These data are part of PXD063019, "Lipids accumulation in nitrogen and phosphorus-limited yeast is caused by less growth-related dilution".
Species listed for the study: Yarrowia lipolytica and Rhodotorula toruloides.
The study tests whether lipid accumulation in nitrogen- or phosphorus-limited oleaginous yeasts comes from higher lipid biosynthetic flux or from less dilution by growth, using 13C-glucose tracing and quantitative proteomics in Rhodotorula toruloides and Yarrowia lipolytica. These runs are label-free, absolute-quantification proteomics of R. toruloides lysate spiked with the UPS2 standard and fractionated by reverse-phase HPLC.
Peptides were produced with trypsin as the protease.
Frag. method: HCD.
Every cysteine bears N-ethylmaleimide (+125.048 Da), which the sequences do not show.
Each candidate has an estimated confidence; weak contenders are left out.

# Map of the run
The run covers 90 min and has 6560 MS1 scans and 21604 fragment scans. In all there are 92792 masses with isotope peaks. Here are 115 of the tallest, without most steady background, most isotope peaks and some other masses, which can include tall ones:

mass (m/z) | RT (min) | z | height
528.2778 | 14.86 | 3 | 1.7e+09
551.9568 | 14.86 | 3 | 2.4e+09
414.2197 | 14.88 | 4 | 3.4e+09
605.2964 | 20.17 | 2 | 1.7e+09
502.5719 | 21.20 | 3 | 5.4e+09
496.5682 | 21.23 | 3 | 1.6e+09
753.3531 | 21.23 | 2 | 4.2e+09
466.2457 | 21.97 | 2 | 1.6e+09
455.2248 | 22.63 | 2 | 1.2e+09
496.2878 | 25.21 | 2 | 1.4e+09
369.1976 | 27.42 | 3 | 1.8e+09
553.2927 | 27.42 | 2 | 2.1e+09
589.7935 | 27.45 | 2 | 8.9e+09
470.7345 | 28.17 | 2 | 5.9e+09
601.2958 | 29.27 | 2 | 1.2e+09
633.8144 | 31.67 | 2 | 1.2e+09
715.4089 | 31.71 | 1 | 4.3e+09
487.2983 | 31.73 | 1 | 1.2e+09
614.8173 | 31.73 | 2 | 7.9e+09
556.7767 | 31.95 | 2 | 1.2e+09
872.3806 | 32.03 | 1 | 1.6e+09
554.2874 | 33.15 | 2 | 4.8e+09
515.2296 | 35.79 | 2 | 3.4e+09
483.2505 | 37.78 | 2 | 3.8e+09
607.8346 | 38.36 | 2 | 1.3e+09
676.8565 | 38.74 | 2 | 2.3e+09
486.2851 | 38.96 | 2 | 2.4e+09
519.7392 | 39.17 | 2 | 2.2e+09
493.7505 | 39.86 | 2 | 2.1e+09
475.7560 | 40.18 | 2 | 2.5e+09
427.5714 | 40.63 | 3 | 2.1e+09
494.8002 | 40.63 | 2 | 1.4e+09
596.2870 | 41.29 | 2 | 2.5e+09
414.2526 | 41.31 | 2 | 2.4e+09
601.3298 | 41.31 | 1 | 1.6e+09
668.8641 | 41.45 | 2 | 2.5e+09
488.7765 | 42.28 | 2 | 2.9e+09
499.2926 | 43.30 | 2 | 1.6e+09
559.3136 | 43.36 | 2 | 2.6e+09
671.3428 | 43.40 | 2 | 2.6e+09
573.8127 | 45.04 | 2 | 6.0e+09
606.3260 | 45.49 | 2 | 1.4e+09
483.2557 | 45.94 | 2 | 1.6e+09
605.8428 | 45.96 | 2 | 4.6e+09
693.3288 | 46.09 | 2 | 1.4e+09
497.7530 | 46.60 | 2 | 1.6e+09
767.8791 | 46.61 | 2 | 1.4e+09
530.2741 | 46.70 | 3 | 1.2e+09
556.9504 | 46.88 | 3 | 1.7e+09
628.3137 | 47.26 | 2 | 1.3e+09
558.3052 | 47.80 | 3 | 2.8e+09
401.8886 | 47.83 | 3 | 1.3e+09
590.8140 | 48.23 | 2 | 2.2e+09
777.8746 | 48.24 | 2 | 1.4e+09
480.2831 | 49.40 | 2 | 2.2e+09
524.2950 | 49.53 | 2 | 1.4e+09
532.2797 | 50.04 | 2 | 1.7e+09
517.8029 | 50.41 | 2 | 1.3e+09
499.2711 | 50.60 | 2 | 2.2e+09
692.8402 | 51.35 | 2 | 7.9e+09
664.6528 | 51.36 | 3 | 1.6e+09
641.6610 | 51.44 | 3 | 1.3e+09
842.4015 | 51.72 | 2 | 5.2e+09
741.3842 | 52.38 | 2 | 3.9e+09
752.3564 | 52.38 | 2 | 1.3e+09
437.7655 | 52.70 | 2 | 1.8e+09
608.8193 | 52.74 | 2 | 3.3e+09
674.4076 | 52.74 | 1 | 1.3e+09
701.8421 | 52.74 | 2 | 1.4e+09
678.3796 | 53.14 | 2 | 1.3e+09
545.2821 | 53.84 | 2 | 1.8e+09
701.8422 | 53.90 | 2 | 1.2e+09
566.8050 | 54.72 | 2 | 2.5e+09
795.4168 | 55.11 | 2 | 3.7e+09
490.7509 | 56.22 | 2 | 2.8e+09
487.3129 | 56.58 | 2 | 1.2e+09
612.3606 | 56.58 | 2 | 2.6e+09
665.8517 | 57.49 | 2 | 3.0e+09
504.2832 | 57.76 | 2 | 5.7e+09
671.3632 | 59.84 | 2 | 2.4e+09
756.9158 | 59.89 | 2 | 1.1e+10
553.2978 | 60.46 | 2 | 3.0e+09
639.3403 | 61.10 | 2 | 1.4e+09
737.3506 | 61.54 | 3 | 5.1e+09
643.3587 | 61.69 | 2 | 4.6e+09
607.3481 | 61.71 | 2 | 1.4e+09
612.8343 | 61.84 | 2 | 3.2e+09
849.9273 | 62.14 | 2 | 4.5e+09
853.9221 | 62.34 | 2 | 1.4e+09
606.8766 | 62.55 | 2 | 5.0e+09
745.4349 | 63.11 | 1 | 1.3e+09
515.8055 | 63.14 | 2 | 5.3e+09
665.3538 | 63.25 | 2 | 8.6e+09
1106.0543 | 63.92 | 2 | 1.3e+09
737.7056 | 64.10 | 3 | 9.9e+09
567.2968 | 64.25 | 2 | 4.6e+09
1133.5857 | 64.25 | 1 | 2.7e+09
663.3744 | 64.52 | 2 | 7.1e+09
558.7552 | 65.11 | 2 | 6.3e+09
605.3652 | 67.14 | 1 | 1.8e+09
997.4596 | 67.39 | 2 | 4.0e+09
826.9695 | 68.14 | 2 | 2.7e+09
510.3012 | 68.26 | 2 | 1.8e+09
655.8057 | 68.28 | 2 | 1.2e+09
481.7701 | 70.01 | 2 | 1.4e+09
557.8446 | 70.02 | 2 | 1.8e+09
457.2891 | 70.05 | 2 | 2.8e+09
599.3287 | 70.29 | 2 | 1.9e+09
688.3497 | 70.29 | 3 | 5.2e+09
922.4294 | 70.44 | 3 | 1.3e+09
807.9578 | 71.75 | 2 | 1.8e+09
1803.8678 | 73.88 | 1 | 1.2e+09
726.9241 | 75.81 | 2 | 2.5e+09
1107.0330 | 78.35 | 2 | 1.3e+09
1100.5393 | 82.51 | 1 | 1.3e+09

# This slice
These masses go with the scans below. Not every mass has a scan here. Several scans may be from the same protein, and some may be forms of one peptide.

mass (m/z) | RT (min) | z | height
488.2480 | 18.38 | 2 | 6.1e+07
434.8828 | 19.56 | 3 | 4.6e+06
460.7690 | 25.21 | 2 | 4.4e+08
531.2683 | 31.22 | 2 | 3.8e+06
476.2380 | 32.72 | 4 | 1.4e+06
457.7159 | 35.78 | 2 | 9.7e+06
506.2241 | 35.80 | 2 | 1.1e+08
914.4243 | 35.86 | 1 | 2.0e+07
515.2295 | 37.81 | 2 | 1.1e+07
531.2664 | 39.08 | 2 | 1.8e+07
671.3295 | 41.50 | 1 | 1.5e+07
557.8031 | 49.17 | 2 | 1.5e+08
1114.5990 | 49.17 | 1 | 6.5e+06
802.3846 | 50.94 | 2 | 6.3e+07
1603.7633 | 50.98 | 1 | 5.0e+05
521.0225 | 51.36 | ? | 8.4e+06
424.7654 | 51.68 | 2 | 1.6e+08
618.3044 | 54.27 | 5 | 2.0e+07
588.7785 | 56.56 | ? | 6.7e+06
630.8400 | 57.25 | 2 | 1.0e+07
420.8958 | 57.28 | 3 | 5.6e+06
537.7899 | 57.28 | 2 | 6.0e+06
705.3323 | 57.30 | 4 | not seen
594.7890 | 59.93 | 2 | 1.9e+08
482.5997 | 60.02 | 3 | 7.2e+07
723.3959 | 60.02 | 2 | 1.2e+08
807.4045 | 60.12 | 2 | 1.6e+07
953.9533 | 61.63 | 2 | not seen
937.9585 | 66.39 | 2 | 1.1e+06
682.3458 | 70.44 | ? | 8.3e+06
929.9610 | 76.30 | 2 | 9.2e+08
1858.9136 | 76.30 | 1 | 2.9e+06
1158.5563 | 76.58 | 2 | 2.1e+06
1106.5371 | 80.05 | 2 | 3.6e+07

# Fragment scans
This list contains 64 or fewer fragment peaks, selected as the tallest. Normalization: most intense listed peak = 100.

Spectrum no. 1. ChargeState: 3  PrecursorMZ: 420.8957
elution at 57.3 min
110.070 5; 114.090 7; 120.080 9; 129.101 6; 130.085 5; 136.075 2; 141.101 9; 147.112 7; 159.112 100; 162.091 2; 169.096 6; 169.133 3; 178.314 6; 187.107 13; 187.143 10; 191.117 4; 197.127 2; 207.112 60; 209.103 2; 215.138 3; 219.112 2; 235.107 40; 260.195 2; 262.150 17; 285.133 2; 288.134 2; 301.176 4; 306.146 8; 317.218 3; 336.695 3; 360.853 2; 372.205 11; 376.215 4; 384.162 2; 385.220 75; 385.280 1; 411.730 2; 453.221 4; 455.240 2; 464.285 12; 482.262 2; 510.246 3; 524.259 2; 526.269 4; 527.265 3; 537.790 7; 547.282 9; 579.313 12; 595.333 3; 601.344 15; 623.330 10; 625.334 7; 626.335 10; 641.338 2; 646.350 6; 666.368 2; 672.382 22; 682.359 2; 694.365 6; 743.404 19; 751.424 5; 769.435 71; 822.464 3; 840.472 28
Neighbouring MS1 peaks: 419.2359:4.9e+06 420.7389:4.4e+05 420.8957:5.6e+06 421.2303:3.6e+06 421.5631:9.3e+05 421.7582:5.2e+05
Marked peaks:
- 147.112: y1
- 260.195: y2
- 317.218: y3
- 159.112: y3(2+)
- 464.285: y4
- 601.344: y5
- 301.176: y5(2+)
- 672.382: y6
- 336.695: y6(2+)
- 769.435: y7
- 385.220: y7(2+)
- 840.472: y8
- 537.790: y10(2+)
- 187.107: b2
- 129.101: y1-H2O
- 130.085: y1-NH3
- 169.096: b2-H2O
- 191.117: int(FA-CO)
- 207.112: int(SF-CO)
- 209.103: int(AH)
- 219.112: int(FA)
- 235.107: int(SF)
- 285.133: int(HF)
- 288.134: int(SFA-H2O)
- 306.146: int(SFA)
- 453.221: int(PAHF)
- 455.240: int(HFGL)
- 510.246: int(PAHFG)
- 623.330: int(PAHFGL)
- 110.070: immonium H
- 120.080: immonium F
Call: SVSFAPAHFGLK (confidence 99%)

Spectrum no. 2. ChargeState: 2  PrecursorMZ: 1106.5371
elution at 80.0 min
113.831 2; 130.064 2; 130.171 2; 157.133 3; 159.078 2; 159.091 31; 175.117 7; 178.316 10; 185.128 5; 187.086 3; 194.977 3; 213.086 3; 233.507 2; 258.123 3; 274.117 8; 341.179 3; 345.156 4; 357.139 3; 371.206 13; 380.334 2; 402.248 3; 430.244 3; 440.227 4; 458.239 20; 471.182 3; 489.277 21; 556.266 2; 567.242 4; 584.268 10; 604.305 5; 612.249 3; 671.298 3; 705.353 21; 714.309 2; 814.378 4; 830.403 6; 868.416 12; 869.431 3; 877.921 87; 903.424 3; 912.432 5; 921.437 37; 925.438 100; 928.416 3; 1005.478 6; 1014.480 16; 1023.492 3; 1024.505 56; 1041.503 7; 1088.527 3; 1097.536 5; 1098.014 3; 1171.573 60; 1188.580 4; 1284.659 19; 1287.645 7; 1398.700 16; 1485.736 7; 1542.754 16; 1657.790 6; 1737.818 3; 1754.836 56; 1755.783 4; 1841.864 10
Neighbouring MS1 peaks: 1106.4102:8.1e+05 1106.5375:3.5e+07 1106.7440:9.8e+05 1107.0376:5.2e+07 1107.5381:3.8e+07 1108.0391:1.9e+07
Marked peaks:
- 175.117: y1
- 402.248: y3
- 489.277: y4
- 604.305: y5
- 705.353: y6
- 868.416: y7
- 925.438: y8
- 1024.505: y9
- 1171.573: y10
- 1284.659: y11
- 1398.700: y12
- 1485.736: y13
- 1542.754: y14
- 1657.790: y15
- 1754.836: y16
- 877.921: y16(2+)
- 1841.864: y17
- 921.437: y17(2+)
- 1014.480: y18(2+)
- 185.128: b2
- 371.206: b3
- 458.239: b4
- 814.378: b8
- 928.416: b9
- 1041.503: b10
- 1188.580: b11
- 1287.645: b12
- 1737.818: y16-NH3
- 912.432: y17-H2O(2+)
- 1005.478: y18-H2O(2+)
- 440.227: b4-H2O
- 1023.492: b10-H2O
- 157.133: a2
- 430.244: a4
- 1097.536: precursor-H2O(2+)
- 1098.014: precursor-NH3(2+)
- 213.086: int(PD)
- 258.123: int(AW)
- 274.117: int(WS)
- 345.156: int(AWS)
- 357.139: int(SPDG)
- 471.182: int(PDGSN)
- 584.268: int(PDGSNL)
- 159.091: immonium W
Call: LAWSPDGSNLFVGYTDSQVR (confidence 99%)

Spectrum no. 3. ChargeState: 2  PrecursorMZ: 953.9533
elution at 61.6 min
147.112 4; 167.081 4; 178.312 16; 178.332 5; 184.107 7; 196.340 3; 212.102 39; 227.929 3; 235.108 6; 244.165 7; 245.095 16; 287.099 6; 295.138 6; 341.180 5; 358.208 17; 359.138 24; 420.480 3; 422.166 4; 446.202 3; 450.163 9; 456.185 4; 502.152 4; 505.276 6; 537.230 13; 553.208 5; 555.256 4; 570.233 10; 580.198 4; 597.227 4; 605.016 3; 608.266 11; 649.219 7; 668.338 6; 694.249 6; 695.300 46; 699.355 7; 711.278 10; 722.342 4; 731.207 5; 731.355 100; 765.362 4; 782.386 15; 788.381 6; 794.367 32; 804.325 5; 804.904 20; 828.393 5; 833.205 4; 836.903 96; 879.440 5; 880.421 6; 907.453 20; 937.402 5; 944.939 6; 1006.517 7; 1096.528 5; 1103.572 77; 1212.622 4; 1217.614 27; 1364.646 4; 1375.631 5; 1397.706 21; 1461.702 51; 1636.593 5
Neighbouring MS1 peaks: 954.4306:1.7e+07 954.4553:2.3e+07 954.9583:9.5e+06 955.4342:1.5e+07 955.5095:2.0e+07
Marked peaks:
- 147.112: y1
- 537.230: y4
- 608.266: y5
- 695.300: y6
- 794.367: y7
- 907.453: y8
- 1006.517: y9
- 1103.572: y10
- 1217.614: y11
- 1364.646: y12
- 1461.702: y13
- 731.355: y13(2+)
- 788.381: y14(2+)
- 836.903: y15(2+)
- 880.421: y16(2+)
- 235.108: b2
- 446.202: b4
- 804.325: b7
- 1397.706: y13-CH4SO
- 699.355: y13-CH4SO(2+)
- 722.342: y13-H2O(2+)
- 804.904: y15-CH4SO(2+)
- 828.393: y15-NH3(2+)
- 944.939: precursor-H2O(2+)
- 184.107: int(PN-CO)
- 212.102: int(PN)
- 245.095: int(PM[+15.9949])
- 359.138: int(NPM[+15.9949])
- 555.256: int(PM[+15.9949]NPV)
- 570.233: int(PNPM[+15.9949]N)
- 668.338: int(PM[+15.9949]NPVI)
Call: FSPNPM[+15.9949]NPVIVSAGW[+31.9898]DK (confidence 85%)

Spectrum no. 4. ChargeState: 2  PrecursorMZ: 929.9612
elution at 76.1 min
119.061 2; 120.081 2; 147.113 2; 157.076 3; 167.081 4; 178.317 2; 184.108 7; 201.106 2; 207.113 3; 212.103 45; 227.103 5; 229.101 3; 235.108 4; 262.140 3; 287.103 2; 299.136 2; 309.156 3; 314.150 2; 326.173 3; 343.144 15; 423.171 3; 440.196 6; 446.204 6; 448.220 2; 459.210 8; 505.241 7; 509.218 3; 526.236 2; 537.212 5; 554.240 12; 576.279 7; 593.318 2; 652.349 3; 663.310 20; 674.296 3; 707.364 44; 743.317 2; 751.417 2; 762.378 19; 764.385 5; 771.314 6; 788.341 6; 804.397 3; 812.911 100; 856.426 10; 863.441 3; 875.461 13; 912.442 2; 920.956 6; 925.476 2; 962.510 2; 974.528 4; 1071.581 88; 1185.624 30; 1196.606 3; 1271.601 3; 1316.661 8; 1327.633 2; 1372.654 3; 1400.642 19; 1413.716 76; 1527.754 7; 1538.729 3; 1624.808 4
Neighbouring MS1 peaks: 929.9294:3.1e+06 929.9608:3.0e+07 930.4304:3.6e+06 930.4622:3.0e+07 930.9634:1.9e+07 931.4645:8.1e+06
Relative to scan 3, this peptide measures about 47.98 Da lighter. Recurring here: that scan's b2, b4 and y1. Moved by the same mass, divided by the ion's charge: that scan's y12 to 1316.661, y13 to 1413.716, y13(2+) to 707.364, y14(2+) to 764.385, y15(2+) to 812.911.
Marked peaks:
- 147.113: y1
- 262.140: y2
- 448.220: y3
- 505.241: y4
- 576.279: y5
- 663.310: y6
- 762.378: y7
- 875.461: y8
- 974.528: y9
- 1071.581: y10
- 1185.624: y11
- 593.318: y11(2+)
- 1316.661: y12
- 1413.716: y13
- 707.364: y13(2+)
- 1527.754: y14
- 764.385: y14(2+)
- 1624.808: y15
- 812.911: y15(2+)
- 856.426: y16(2+)
- 235.108: b2
- 446.204: b4
- 674.296: b6
- 788.341: b7
- 1196.606: b11
- 804.397: y15-NH3(2+)
- 314.150: b3-H2O
- 526.236: b5-NH3
- 771.314: b7-NH3
- 207.113: a2
- 920.956: precursor-H2O(2+)
- 184.108: int(PN-CO)
- 201.106: int(PM-CO)
- 212.103: int(PN)
- 229.101: int(PM)
- 299.136: int(SPN)
- 309.156: int(PNP)
- 343.144: int(NPM)
- 440.196: int(PNPM)
- 554.240: int(PNPMN)
- 652.349: int(PMNPVI)
- 120.081: immonium F
Call: FSPNPMNPVIVSAGWDK (confidence 99%)

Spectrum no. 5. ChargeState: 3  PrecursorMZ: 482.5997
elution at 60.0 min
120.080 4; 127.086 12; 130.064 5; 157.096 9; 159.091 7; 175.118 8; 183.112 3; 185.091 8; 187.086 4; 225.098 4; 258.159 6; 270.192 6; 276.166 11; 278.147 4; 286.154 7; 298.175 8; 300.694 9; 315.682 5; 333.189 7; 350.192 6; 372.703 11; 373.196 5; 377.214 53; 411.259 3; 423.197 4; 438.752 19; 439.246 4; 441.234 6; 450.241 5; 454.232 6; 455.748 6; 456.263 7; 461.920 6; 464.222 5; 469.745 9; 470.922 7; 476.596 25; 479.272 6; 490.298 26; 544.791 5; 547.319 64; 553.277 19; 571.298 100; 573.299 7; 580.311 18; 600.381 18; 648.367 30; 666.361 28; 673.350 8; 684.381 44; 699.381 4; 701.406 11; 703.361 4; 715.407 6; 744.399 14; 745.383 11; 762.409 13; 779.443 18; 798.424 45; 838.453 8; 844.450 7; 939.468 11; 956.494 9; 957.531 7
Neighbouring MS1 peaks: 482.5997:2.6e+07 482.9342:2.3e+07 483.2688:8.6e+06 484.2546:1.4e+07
Marked peaks:
- 175.118: y1
- 276.166: y2
- 377.214: y3
- 490.298: y4
- 547.319: y5
- 648.367: y6
- 762.409: y7
- 270.192: b2
- 571.298: b4
- 286.154: b4(2+)
- 684.381: b5
- 798.424: b6
- 450.241: b7(2+)
- 956.494: b8
- 315.682: y6-H2O(2+)
- 744.399: y7-H2O
- 745.383: y7-NH3
- 372.703: y7-H2O(2+)
- 373.196: y7-NH3(2+)
- 127.086: b2-NH3(2+)
- 439.246: b3-NH3
- 441.234: b7-H2O(2+)
- 939.468: b8-NH3
- 469.745: b8-H2O(2+)
- 476.596: precursor-H2O(3+)
- 159.091: immonium W
Call: RLWDLNTGLTTR (confidence 99%)

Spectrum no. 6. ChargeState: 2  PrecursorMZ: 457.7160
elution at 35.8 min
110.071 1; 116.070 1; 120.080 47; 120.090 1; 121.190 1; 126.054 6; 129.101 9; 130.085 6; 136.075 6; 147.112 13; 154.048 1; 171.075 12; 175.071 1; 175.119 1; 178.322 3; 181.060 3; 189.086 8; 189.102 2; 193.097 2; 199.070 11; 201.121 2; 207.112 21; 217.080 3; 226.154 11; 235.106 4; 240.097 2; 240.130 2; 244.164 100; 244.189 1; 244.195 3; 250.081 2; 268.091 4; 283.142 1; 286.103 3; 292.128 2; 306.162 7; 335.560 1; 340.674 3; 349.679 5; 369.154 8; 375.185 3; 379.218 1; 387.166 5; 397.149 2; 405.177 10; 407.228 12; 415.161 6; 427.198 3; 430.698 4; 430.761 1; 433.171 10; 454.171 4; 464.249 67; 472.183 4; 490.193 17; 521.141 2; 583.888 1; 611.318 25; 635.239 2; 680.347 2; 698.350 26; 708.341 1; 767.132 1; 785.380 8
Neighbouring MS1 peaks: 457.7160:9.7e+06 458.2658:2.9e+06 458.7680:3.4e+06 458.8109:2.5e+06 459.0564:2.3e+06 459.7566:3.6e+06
Marked peaks:
- 147.112: y1
- 244.164: y2
- 407.228: y3
- 464.249: y4
- 611.318: y5
- 306.162: y5(2+)
- 698.350: y6
- 349.679: y6(2+)
- 785.380: y7
- 217.080: b2
- 129.101: y1-H2O
- 130.085: y1-NH3
- 226.154: y2-H2O
- 340.674: y6-H2O(2+)
- 199.070: b2-H2O
- 286.103: b3-H2O
- 433.171: b4-H2O
- 490.193: b5-H2O
- 189.086: a2
- 175.071: int(SS)
- 207.112: int(SF-CO)
- 235.106: int(SF)
- 292.128: int(SFG)
- 120.080: immonium F
- 136.075: immonium Y
Call: ESSFGYPK (confidence 99%)

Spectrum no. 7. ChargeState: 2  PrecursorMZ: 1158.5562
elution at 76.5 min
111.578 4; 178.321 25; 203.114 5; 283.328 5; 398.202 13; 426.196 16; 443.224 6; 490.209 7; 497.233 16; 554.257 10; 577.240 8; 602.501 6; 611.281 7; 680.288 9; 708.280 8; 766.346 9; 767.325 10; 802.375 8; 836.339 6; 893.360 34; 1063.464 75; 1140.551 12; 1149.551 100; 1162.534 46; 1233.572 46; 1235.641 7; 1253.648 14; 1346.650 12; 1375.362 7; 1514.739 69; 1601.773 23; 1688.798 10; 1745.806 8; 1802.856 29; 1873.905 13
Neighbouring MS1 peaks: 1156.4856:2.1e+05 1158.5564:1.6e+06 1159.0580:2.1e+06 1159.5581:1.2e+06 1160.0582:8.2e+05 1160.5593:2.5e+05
Marked peaks:
- 490.209: y3
- 577.240: y4
- 708.280: y5
- 836.339: y7
- 893.360: y8
- 1063.464: y10
- 1162.534: y11
- 1233.572: y12
- 1346.650: y13
- 1514.739: y15
- 1601.773: y16
- 1688.798: y17
- 1745.806: y18
- 1802.856: y19
- 1873.905: y20
- 443.224: b5
- 802.375: b10
- 1253.648: b15
- 426.196: b5-NH3
- 497.233: b6-NH3
- 554.257: b7-NH3
- 611.281: b8-NH3
- 1235.641: b15-H2O
- 1149.551: precursor-H2O(2+)
Call: QGSGLAGGSSPALAVGLGGAMSSCR (confidence 99%)

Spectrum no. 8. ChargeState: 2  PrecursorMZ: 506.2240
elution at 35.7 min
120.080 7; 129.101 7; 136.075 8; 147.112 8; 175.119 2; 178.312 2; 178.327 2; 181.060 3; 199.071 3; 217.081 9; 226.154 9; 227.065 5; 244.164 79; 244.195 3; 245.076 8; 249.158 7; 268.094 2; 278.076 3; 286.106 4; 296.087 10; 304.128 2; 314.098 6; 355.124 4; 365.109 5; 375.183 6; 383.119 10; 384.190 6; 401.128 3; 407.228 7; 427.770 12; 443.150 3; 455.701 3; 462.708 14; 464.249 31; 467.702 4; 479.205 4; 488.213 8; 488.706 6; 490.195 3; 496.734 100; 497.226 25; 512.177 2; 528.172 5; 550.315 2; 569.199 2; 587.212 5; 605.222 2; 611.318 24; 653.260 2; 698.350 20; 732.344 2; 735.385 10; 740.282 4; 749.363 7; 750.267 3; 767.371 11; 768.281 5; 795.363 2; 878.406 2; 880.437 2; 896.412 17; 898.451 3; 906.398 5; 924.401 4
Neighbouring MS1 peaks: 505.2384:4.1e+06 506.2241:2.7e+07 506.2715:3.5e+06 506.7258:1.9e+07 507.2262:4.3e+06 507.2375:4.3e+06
Compared with scan 6, this peptide measures about 97.02 Da heavier. The two peak together, so the shorter may have broken off the longer in the ion source. Shared peaks include that scan's y1, y2, y3, y4, y5 and y6. Moved by the same mass: scan 6's b2 to 314.098 (b3 here).
Marked peaks:
- 147.112: y1
- 244.164: y2
- 407.228: y3
- 464.249: y4
- 611.318: y5
- 698.350: y6
- 767.371: y7
- 384.190: y7(2+)
- 896.412: y8
- 245.076: b2
- 314.098: b3
- 401.128: b4
- 605.222: b6
- 768.281: b7
- 129.101: y1-H2O
- 226.154: y2-H2O
- 749.363: y7-H2O
- 375.183: y7-H2O(2+)
- 878.406: y8-H2O
- 227.065: b2-H2O
- 296.087: b3-H2O
- 383.119: b4-H2O
- 587.212: b6-H2O
- 750.267: b7-H2O
- 217.081: a2
- 286.106: a3
- 740.282: a7
- 181.060: int(ES[-18.0106]-H2O)
- 199.071: int(ES[-18.0106])
- 304.128: int(S[-18.0106]SF)
- 120.080: immonium F
- 136.075: immonium Y
Call: DES[-18.0106]SFGYPK (confidence 90%)

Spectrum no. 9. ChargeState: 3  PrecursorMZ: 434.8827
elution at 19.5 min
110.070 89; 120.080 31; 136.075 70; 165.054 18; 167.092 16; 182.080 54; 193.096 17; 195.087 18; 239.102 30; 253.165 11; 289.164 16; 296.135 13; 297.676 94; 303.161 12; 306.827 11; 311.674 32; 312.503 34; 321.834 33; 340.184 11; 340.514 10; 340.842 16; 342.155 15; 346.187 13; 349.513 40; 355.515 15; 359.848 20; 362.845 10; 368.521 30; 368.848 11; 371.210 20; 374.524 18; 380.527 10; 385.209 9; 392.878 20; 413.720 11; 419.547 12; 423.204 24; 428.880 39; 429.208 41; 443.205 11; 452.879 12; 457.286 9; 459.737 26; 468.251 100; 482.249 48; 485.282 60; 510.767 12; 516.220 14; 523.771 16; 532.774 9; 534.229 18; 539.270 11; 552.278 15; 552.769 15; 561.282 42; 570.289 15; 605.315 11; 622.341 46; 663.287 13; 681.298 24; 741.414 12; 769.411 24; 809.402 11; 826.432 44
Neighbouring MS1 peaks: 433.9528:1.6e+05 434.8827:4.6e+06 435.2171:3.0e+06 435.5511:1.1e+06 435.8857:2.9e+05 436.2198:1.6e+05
Marked peaks:
- 182.080: y1
- 239.102: y2
- 534.229: y5
- 681.298: y6
- 485.282: b4
- 622.341: b5
- 311.674: b5(2+)
- 769.411: b6
- 385.209: b6(2+)
- 826.432: b7
- 413.720: b7(2+)
- 482.249: b8(2+)
- 532.774: b9(2+)
- 561.282: b10(2+)
- 516.220: y5-H2O
- 663.287: y6-H2O
- 253.165: b2-NH3
- 605.315: b5-NH3
- 303.161: b5-NH3(2+)
- 809.402: b7-NH3
- 523.771: b9-H2O(2+)
- 552.278: b10-H2O(2+)
- 552.769: b10-NH3(2+)
- 457.286: a4
- 741.414: a6
- 428.880: precursor-H2O(3+)
- 429.208: precursor-NH3(3+)
- 167.092: int(GH-CO)
- 195.087: int(GH)
- 296.135: int(GHT)
- 342.155: int(HFG)
- 443.205: int(FGHT)
- 110.070: immonium H
- 120.080: immonium F
- 136.075: immonium Y
Call: LRTNHFGHTGY (confidence 99%)

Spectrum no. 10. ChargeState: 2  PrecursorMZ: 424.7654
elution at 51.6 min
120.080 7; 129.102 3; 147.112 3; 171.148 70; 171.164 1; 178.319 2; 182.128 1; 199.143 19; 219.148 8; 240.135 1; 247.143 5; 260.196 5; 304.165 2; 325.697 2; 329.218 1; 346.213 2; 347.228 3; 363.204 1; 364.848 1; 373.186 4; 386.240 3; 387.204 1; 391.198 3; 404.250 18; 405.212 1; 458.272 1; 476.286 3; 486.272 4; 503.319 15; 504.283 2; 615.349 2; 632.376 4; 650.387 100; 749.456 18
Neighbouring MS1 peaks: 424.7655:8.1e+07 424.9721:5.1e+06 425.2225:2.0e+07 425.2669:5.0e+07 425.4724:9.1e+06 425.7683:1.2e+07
Marked peaks:
- 147.112: y1
- 260.196: y2
- 347.228: y3
- 404.250: y4
- 503.319: y5
- 650.387: y6
- 325.697: y6(2+)
- 749.456: y7
- 199.143: b2
- 346.213: b3
- 129.102: y1-H2O
- 329.218: y3-H2O
- 386.240: y4-H2O
- 632.376: y6-H2O
- 171.148: a2
- 219.148: int(VF-CO)
- 247.143: int(VF)
- 304.165: int(FVG)
- 391.198: int(FVGS)
- 120.080: immonium F
Call: VVFVGSLK (confidence 99%)

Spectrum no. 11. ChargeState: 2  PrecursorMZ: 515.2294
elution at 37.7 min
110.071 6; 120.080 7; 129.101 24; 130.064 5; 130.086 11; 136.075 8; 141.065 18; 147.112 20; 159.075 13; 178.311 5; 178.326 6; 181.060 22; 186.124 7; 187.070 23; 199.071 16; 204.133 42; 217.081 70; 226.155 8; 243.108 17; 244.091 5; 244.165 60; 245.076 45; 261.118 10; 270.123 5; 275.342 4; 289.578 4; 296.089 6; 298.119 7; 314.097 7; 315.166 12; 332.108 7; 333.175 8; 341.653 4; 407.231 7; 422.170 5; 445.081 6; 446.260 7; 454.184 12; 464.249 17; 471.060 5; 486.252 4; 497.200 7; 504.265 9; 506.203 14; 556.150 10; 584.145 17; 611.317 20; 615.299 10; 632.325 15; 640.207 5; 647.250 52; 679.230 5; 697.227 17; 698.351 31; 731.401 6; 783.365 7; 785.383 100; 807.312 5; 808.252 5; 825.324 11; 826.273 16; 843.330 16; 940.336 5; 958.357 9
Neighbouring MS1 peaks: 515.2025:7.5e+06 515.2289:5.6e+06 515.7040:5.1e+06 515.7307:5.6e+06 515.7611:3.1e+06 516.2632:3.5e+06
Compared with scan 8, this peptide measures about 18.01 Da heavier. Shared peaks include that scan's b2, y1, y2, y3, y4, y5 and y6. Shifted by that mass: that scan's b3 to 332.108, y7 to 785.383.
Marked peaks:
- 147.112: y1
- 244.165: y2
- 407.231: y3
- 464.249: y4
- 611.317: y5
- 698.351: y6
- 785.383: y7
- 245.076: b2
- 332.108: b3
- 129.101: y1-H2O
- 130.086: y1-NH3
- 226.155: y2-H2O
- 314.097: b3-H2O
- 217.081: a2
- 120.080: immonium F
- 136.075: immonium Y
Call: DESSFGYPK (confidence 99%)

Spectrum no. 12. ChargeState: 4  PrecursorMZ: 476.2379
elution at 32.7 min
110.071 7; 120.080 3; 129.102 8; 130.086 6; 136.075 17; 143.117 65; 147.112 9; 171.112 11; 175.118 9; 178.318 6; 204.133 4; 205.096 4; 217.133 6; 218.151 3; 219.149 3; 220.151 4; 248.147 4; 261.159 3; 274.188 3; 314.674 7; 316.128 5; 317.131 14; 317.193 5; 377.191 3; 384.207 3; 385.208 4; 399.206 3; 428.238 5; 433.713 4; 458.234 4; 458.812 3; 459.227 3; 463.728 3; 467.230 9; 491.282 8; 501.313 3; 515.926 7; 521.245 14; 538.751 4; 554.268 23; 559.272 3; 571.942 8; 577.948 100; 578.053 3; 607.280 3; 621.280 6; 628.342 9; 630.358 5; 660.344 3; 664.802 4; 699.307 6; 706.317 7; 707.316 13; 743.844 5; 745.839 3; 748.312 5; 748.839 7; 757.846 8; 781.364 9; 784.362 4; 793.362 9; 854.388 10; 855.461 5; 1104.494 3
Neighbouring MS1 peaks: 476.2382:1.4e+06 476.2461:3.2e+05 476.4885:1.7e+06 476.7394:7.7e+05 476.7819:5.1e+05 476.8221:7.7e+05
Marked peaks: -
Call: unidentified

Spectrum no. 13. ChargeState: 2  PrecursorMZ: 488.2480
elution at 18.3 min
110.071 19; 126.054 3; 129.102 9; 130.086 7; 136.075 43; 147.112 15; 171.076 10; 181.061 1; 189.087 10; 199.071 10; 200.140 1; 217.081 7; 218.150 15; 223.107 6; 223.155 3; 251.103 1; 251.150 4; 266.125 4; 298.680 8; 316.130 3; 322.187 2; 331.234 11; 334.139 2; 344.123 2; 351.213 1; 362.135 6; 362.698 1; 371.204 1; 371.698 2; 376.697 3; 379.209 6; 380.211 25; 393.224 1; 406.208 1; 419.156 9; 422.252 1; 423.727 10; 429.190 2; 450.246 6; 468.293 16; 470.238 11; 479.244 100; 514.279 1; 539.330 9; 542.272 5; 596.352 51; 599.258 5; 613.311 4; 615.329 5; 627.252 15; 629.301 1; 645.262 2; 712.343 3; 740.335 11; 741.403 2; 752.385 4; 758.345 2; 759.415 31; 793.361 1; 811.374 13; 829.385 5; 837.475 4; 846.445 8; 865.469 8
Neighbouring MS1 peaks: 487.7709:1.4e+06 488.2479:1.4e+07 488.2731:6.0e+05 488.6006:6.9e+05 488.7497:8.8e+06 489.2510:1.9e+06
Marked peaks:
- 147.112: y1
- 218.150: y2
- 331.234: y3
- 468.293: y4
- 539.330: y5
- 596.352: y6
- 298.680: y6(2+)
- 759.415: y7
- 380.211: y7(2+)
- 846.445: y8
- 423.727: y8(2+)
- 217.081: b2
- 645.262: b6
- 758.345: b7
- 829.385: b8
- 129.102: y1-H2O
- 130.086: y1-NH3
- 200.140: y2-H2O
- 371.698: y7-NH3(2+)
- 199.071: b2-H2O
- 362.135: b3-H2O
- 419.156: b4-H2O
- 627.252: b6-H2O
- 740.335: b7-H2O
- 811.374: b8-H2O
- 189.087: a2
- 479.244: precursor-H2O(2+)
- 223.107: int(SY-CO)
- 223.155: int(HL-CO)
- 251.103: int(SY)
- 251.150: int(HL)
- 266.125: int(GAH)
- 322.187: int(AHL)
- 379.209: int(GAHL)
- 393.224: int(AHLA)
- 429.190: int(YGAH)
- 110.071: immonium H
- 136.075: immonium Y
Call: ESYGAHLAK (confidence 99%)

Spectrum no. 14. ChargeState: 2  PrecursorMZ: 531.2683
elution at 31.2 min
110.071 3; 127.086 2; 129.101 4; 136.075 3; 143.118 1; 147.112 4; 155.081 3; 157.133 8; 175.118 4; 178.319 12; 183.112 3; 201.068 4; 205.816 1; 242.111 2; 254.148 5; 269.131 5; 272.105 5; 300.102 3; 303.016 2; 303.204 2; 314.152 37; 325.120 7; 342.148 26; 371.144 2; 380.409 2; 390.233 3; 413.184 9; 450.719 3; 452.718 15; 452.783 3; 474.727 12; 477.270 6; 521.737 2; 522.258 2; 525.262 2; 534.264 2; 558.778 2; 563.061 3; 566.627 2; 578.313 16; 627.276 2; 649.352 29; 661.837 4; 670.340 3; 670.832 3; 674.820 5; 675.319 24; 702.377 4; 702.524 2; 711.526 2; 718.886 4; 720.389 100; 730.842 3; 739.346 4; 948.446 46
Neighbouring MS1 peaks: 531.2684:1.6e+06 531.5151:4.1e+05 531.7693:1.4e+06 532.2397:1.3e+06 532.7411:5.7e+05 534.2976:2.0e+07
Marked peaks:
- 147.112: y1
- 303.204: y3
- 390.233: y4
- 477.270: y5
- 578.313: y6
- 649.352: y7
- 720.389: y8
- 948.446: y9
- 474.727: y9(2+)
- 342.148: b2
- 413.184: b3
- 129.101: y1-H2O
- 702.377: y8-H2O
- 314.152: a2
- 522.258: precursor-H2O(2+)
- 272.105: int(CA-CO)
- 300.102: int(CA)
Call: LCAATSSGVK (confidence 99%)

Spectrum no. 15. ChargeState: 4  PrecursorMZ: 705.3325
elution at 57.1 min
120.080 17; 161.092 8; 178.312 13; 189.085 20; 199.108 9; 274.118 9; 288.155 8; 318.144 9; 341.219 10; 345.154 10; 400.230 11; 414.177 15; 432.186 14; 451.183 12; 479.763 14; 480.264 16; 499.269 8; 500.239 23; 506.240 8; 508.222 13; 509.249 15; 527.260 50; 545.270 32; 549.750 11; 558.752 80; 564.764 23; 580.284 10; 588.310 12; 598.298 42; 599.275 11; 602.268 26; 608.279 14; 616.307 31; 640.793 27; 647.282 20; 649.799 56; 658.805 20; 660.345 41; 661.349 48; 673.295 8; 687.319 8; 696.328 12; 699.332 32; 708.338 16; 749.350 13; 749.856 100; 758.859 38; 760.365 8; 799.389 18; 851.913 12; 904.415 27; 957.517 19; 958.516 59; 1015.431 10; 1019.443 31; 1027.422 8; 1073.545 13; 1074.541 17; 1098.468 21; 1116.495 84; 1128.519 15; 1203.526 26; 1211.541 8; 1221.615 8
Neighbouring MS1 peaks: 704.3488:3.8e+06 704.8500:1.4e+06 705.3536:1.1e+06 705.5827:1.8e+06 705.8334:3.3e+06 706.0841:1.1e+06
Marked peaks:
- 647.282: y6
- 760.365: y7
- 904.415: y9
- 1019.443: y10
- 1116.495: y11
- 558.752: y11(2+)
- 1203.526: y12
- 602.268: y12(2+)
- 1015.431: b9
- 508.222: b9(2+)
- 1128.519: b10
- 564.764: b10(2+)
- 608.279: b11(2+)
- 658.805: b12(2+)
- 708.338: b13(2+)
- 758.859: b14(2+)
- 506.240: b14(3+)
- 851.913: b16(2+)
- 549.750: y11-H2O(2+)
- 599.275: b11-H2O(2+)
- 649.799: b12-H2O(2+)
- 699.332: b13-H2O(2+)
- 749.856: b14-H2O(2+)
- 799.389: b15-H2O(2+)
- 161.092: int(ST-CO)
- 189.085: int(ST)
- 288.155: int(STV)
- 120.080: immonium F
Call: TNHFGHTGYISTVTVSPDGSLCASGGK (confidence 90%)

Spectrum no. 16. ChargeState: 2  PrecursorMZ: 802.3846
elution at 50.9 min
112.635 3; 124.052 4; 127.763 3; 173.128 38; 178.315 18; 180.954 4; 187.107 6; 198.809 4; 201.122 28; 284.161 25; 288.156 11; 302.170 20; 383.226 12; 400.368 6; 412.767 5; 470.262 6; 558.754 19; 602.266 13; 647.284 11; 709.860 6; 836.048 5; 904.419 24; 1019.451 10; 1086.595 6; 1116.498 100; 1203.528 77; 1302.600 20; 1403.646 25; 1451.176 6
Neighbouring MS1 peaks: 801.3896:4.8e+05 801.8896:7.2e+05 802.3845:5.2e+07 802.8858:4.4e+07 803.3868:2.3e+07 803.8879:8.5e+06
Compared with scan 15, this peptide measures about 1214.55 Da lighter. Shared peaks include that scan's y6, y9, y10, y11, y11(2+), y12 and y12(2+).
Marked peaks:
- 647.284: y6
- 904.419: y9
- 1019.451: y10
- 1116.498: y11
- 558.754: y11(2+)
- 1203.528: y12
- 602.266: y12(2+)
- 1302.600: y13
- 1403.646: y14
- 201.122: b2
- 302.170: b3
- 187.107: y2-NH3
- 284.161: b3-H2O
- 383.226: b4-H2O
- 470.262: b5-H2O
- 173.128: a2
- 288.156: int(TVS)
Call: TVTVSPDGSLCASGGK (confidence 90%)

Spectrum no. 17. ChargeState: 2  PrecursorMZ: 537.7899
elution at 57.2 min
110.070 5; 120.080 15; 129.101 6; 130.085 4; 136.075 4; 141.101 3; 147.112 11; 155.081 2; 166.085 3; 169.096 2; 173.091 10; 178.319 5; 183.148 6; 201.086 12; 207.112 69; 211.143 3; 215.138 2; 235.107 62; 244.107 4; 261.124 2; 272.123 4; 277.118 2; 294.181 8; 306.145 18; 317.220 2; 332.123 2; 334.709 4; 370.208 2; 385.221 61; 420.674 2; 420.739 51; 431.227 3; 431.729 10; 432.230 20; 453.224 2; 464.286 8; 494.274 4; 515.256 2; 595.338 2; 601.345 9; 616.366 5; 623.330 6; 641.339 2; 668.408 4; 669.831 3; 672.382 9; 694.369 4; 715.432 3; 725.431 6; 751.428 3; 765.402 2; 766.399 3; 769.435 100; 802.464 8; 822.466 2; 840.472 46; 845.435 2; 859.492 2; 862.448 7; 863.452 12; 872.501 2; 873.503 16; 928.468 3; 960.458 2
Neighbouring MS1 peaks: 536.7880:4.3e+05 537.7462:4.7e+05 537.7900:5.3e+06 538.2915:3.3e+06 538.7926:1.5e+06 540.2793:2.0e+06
Relative to scan 1, this peptide measures about 186.10 Da lighter. The two peak together, so the shorter may have broken off the longer in the ion source. Recurring here: that scan's y1, y3, y4, y5, y6, y7, y7(2+) and y8.
Marked peaks:
- 147.112: y1
- 317.220: y3
- 464.286: y4
- 601.345: y5
- 672.382: y6
- 769.435: y7
- 385.221: y7(2+)
- 840.472: y8
- 420.739: y8(2+)
- 494.274: y9(2+)
- 235.107: b2
- 306.145: b3
- 928.468: b9
- 129.101: y1-H2O
- 130.085: y1-NH3
- 207.112: a2
- 141.101: int(AP-CO)
- 169.096: int(AP)
- 453.224: int(PAHF)
- 623.330: int(PAHFGL)
- 110.070: immonium H
- 120.080: immonium F
Call: SFAPAHFGLK (confidence 99%)

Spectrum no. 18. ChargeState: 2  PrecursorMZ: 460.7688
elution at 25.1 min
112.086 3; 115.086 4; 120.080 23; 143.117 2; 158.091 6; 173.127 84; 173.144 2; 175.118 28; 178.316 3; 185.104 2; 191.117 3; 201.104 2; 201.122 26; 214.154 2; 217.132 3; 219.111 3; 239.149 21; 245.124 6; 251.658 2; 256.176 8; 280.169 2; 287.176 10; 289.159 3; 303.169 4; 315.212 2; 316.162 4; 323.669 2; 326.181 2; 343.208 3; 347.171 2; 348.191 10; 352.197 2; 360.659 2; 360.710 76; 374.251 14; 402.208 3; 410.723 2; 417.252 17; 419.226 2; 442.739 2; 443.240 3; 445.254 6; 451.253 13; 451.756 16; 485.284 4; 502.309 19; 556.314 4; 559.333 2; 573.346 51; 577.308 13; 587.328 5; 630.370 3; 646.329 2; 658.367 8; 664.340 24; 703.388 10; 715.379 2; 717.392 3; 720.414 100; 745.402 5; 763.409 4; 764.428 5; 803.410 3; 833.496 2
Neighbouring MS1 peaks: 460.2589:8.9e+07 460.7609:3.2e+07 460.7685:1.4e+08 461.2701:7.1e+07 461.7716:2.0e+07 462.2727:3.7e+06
Marked peaks:
- 175.118: y1
- 573.346: y4
- 287.176: y4(2+)
- 720.414: y5
- 360.710: y5(2+)
- 833.496: y6
- 201.122: b2
- 348.191: b3
- 158.091: y1-NH3
- 556.314: y4-NH3
- 703.388: y5-NH3
- 352.197: y5-NH3(2+)
- 173.127: a2
- 112.086: immonium R-NH3
- 120.080: immonium F
Call: SLFRLER (confidence 55%); SLFLRER (confidence 10%)
These differ by one swap of neighbours.
Likely interfering peptide: VRSPFASR, charge 2, m/z 460.26; its peaks: b2 256.176, b3 343.208, y5 577.308, b5 587.328, b6 658.367, y6 664.340, b7 745.402

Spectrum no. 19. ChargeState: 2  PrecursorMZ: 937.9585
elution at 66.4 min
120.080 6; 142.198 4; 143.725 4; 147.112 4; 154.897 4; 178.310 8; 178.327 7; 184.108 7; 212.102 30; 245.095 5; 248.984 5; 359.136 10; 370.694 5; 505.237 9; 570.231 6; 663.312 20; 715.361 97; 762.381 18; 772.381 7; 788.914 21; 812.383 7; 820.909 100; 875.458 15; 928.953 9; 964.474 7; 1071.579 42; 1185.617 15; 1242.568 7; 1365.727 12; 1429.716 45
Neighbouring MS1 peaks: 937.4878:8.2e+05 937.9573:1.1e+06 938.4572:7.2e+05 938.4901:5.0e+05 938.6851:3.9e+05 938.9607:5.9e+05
Compared with scan 4, the neutral mass is about 15.99 Da heavier. Shared peaks include scan 4's y1, y4, y6, y7, y8, y10 and y11. Shifted by that mass, divided by the ion's charge: scan 4's y13 to 1429.716, y13(2+) to 715.361, y14(2+) to 772.381, y15(2+) to 820.909.
Marked peaks:
- 147.112: y1
- 505.237: y4
- 663.312: y6
- 762.381: y7
- 875.458: y8
- 1071.579: y10
- 1185.617: y11
- 1429.716: y13
- 715.361: y13(2+)
- 772.381: y14(2+)
- 820.909: y15(2+)
- 788.914: y15-CH4SO(2+)
- 812.383: y15-NH3(2+)
- 928.953: precursor-H2O(2+)
- 184.108: int(PN-CO)
- 212.102: int(PN)
- 245.095: int(PM[+15.9949])
- 359.136: int(NPM[+15.9949])
- 570.231: int(PNPM[+15.9949]N)
- 120.080: immonium F
Call: FSPNPM[+15.9949]NPVIVSAGWDK (confidence 99%)

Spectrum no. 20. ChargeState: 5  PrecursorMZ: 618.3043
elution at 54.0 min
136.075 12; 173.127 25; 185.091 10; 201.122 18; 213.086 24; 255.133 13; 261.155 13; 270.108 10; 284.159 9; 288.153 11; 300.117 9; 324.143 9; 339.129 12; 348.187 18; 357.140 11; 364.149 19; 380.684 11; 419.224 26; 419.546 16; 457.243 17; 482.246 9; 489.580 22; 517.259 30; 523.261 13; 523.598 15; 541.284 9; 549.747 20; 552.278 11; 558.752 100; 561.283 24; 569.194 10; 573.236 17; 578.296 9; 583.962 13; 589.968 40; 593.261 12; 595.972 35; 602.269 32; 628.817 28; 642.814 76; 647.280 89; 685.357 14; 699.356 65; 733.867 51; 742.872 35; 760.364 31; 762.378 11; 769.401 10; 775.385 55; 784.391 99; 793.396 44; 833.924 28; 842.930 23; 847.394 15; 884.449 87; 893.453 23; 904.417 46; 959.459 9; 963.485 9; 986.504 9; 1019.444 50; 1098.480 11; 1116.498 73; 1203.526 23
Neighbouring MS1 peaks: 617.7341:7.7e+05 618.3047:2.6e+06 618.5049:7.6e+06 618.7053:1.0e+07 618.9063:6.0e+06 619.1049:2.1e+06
Against scan 15, this peptide measures about 269.18 Da heavier. Recurring here: scan 15's y6, y7, y9, y10, y11, y11(2+), y12 and y12(2+). Moved by the same mass, divided by the ion's charge: that scan's b9(2+) to 642.814 (b11(2+) here), b10(2+) to 699.356 (b12(2+) here), b11(2+) to 742.872 (b13(2+) here), b12(2+) to 793.396 (b14(2+) here), b13(2+) to 842.930 (b15(2+) here).
Marked peaks:
- 261.155: y3
- 348.187: y4
- 419.224: y5
- 647.280: y6
- 324.143: y6(2+)
- 760.364: y7
- 380.684: y7(2+)
- 847.394: y8
- 904.417: y9
- 1019.444: y10
- 1116.498: y11
- 558.752: y11(2+)
- 1203.526: y12
- 602.269: y12(2+)
- 963.485: b8
- 482.246: b8(2+)
- 561.283: b10(2+)
- 642.814: b11(2+)
- 699.356: b12(2+)
- 742.872: b13(2+)
- 793.396: b14(2+)
- 842.930: b15(2+)
- 893.453: b16(2+)
- 595.972: b16(3+)
- 986.504: b18(2+)
- 1098.480: y11-H2O
- 549.747: y11-H2O(2+)
- 593.261: y12-H2O(2+)
- 552.278: b10-H2O(2+)
- 733.867: b13-H2O(2+)
- 784.391: b14-H2O(2+)
- 833.924: b15-H2O(2+)
- 884.449: b16-H2O(2+)
- 173.127: int(IS-CO)
- 185.091: int(SP)
- 201.122: int(IS)
- 213.086: int(PD)
- 270.108: int(PDG)
- 284.159: int(VSP)
- 288.153: int(STV)
- 300.117: int(SPD)
- 357.140: int(SPDG)
- 136.075: immonium Y
Call: LRTNHFGHTGYISTVTVSPDGSLCASGGK (confidence 99%)

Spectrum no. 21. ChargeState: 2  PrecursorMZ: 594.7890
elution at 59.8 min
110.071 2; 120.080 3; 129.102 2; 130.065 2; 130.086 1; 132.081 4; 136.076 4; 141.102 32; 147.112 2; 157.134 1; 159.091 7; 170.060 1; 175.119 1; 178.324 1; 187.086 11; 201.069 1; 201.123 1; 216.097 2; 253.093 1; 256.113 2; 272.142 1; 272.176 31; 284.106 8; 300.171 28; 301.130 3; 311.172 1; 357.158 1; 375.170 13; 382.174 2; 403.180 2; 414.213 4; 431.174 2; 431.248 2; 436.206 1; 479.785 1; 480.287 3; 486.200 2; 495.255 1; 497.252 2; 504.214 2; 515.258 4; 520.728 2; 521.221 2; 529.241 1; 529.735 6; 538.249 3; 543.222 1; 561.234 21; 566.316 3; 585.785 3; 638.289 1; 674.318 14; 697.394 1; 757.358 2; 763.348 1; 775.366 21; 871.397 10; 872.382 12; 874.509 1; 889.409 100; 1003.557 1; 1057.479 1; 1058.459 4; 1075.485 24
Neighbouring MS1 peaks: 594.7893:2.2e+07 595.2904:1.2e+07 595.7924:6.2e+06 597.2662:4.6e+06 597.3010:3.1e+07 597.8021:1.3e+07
Marked peaks:
- 147.112: y1
- 375.170: y2
- 504.214: y3
- 561.234: y4
- 674.318: y5
- 775.366: y6
- 889.409: y7
- 1075.485: y8
- 538.249: y8(2+)
- 300.171: b2
- 414.213: b3
- 515.258: b4
- 129.102: y1-H2O
- 130.086: y1-NH3
- 357.158: y2-H2O
- 486.200: y3-H2O
- 543.222: y4-H2O
- 757.358: y6-H2O
- 871.397: y7-H2O
- 872.382: y7-NH3
- 436.206: y7-H2O(2+)
- 1057.479: y8-H2O
- 1058.459: y8-NH3
- 529.241: y8-H2O(2+)
- 529.735: y8-NH3(2+)
- 497.252: b4-H2O
- 272.176: a2
- 585.785: precursor-H2O(2+)
- 216.097: int(NT)
- 301.130: int(WN)
- 159.091: immonium W
Call: LWNTLGECK (confidence 98%)

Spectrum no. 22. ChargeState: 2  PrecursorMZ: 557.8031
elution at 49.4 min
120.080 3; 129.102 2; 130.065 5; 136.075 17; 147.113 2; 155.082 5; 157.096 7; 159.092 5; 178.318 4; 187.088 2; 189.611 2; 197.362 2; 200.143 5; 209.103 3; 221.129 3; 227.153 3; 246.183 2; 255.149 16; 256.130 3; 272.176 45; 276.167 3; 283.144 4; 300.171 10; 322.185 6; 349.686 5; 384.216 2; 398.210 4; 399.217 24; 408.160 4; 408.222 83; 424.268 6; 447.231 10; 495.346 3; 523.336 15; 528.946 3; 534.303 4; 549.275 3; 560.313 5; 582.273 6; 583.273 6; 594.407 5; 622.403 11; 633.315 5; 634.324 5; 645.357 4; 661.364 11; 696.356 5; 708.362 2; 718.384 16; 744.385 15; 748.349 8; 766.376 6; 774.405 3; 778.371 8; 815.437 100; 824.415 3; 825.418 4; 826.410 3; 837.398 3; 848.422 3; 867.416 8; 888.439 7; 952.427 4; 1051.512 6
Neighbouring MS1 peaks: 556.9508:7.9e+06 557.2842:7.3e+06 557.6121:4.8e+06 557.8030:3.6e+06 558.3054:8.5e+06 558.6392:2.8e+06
Marked peaks:
- 447.231: y4
- 560.313: y5
- 661.364: y6
- 718.384: y7
- 815.437: y8
- 408.222: y8(2+)
- 300.171: b2
- 399.217: y8-H2O(2+)
- 272.176: a2
- 155.082: int(PG)
- 256.130: int(PGT)
- 159.092: immonium W
Call: WLPGTISNAR (confidence 99%)

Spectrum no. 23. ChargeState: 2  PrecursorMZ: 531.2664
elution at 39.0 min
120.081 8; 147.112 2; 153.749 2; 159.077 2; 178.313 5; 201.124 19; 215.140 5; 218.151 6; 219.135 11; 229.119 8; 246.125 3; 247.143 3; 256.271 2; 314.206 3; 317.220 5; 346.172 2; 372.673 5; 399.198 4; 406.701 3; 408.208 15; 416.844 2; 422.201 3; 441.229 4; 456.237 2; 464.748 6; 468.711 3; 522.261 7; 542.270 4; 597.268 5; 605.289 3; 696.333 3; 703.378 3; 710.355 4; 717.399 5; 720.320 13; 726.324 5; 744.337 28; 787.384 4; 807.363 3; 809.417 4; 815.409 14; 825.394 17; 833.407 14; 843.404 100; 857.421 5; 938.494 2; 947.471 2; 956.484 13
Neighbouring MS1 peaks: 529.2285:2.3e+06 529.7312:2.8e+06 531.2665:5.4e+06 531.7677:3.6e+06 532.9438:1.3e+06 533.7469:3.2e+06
Marked peaks:
- 219.135: y2
- 247.143: b2
- 441.229: b4
- 542.270: b5
- 744.337: b7
- 372.673: b7(2+)
- 843.404: b8
- 422.201: b8(2+)
- 956.484: b9
- 201.124: y2-H2O
- 399.198: y8-H2O(2+)
- 726.324: b7-H2O
- 825.394: b8-H2O
- 815.409: a8
- 522.261: precursor-H2O(2+)
- 120.081: immonium F
Call: FVGHTSDVLS (confidence 99%)

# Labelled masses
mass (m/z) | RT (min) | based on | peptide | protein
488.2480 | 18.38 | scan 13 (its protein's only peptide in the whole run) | ESYGAHLAK | 26S proteasome complex subunit SEM1 (A0A2T0AI18) (rests on one peptide)
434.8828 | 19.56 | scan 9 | LRTNHFGHTGY | Putative CPC2 protein (A0A2T0A1B8)
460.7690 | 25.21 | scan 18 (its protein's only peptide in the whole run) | SLFRLER (uncertain) | Uncharacterized protein (A0A2T0A5X0), if the peptide is right (rests on one peptide)
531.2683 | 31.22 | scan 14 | LCAATSSGVK | Putative CPC2 protein (A0A2T0A1B8)
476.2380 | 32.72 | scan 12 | unknown | -
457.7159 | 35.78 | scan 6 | ESSFGYPK | Putative CPC2 protein (A0A2T0A1B8)
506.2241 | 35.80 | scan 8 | DES[-18.0106]SFGYPK | Putative CPC2 protein (A0A2T0A1B8)
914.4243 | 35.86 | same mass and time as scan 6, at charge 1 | ESSFGYPK | Putative CPC2 protein (A0A2T0A1B8)
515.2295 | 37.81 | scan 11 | DESSFGYPK | Putative CPC2 protein (A0A2T0A1B8)
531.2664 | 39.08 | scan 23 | FVGHTSDVLS | Putative CPC2 protein (A0A2T0A1B8)
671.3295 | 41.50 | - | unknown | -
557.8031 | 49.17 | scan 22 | WLPGTISNAR | Ribosomal protein S2, flavodoxin-like domain-containing protein (A0A2T0AFW5)
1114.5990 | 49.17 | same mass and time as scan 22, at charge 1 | WLPGTISNAR | Ribosomal protein S2, flavodoxin-like domain-containing protein (A0A2T0AFW5)
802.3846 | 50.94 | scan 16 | TVTVSPDGSLCASGGK | Putative CPC2 protein (A0A2T0A1B8)
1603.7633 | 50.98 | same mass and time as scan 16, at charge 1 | TVTVSPDGSLCASGGK | Putative CPC2 protein (A0A2T0A1B8)
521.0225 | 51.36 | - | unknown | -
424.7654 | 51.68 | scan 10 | VVFVGSLK | Ribosomal protein S2, flavodoxin-like domain-containing protein (A0A2T0AFW5)
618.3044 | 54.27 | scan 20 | LRTNHFGHTGYISTVTVSPDGSLCASGGK | Putative CPC2 protein (A0A2T0A1B8)
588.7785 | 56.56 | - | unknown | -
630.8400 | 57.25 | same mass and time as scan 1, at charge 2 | SVSFAPAHFGLK | WD40-repeat-containing domain protein (A0A2S9ZWD0)
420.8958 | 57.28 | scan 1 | SVSFAPAHFGLK | WD40-repeat-containing domain protein (A0A2S9ZWD0)
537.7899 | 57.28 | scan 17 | SFAPAHFGLK | WD40-repeat-containing domain protein (A0A2S9ZWD0)
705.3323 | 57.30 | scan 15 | TNHFGHTGYISTVTVSPDGSLCASGGK | Putative CPC2 protein (A0A2T0A1B8)
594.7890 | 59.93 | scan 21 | LWNTLGECK | Putative CPC2 protein (A0A2T0A1B8)
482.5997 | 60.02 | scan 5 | RLWDLNTGLTTR | Putative CPC2 protein (A0A2T0A1B8)
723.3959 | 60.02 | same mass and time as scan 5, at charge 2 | RLWDLNTGLTTR | Putative CPC2 protein (A0A2T0A1B8)
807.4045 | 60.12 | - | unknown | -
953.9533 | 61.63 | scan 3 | FSPNPM[+15.9949]NPVIVSAGW[+31.9898]DK | Putative CPC2 protein (A0A2T0A1B8)
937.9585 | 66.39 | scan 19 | FSPNPM[+15.9949]NPVIVSAGWDK | Putative CPC2 protein (A0A2T0A1B8)
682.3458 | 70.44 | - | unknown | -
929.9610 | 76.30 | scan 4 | FSPNPMNPVIVSAGWDK | Putative CPC2 protein (A0A2T0A1B8)
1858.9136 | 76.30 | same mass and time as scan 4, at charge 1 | FSPNPMNPVIVSAGWDK | Putative CPC2 protein (A0A2T0A1B8)
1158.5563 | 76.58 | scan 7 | QGSGLAGGSSPALAVGLGGAMSSCR | WD40-repeat-containing domain protein (A0A2S9ZWD0)
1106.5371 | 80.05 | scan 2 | LAWSPDGSNLFVGYTDSQVR | Putative CPC2 protein (A0A2T0A1B8)

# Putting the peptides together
- Scans 1, 7 and 17: 3 peptides of WD40-repeat-containing domain protein (AAT19DRAFT_11707, A0A2S9ZWD0). These scans cover residues 157-168 and 485-509 of its 559 residues.
- Scans 2, 3, 4, 5, 6, 8, 9, 11, 14, 15, 16, 19, 20, 21 and 23: 12 peptides of Putative CPC2 protein (AAT19DRAFT_9909, A0A2T0A1B8). These scans cover residues 48-56, 88-99, 101-110, 131-139, 156-172, 184-212, 248-257 and 288-307 of its 313 residues.
- Scans 10 and 22: 2 peptides of Ribosomal protein S2, flavodoxin-like domain-containing protein (AAT19DRAFT_12319, A0A2T0AFW5). These scans cover residues 169-176 and 199-208 of its 384 residues.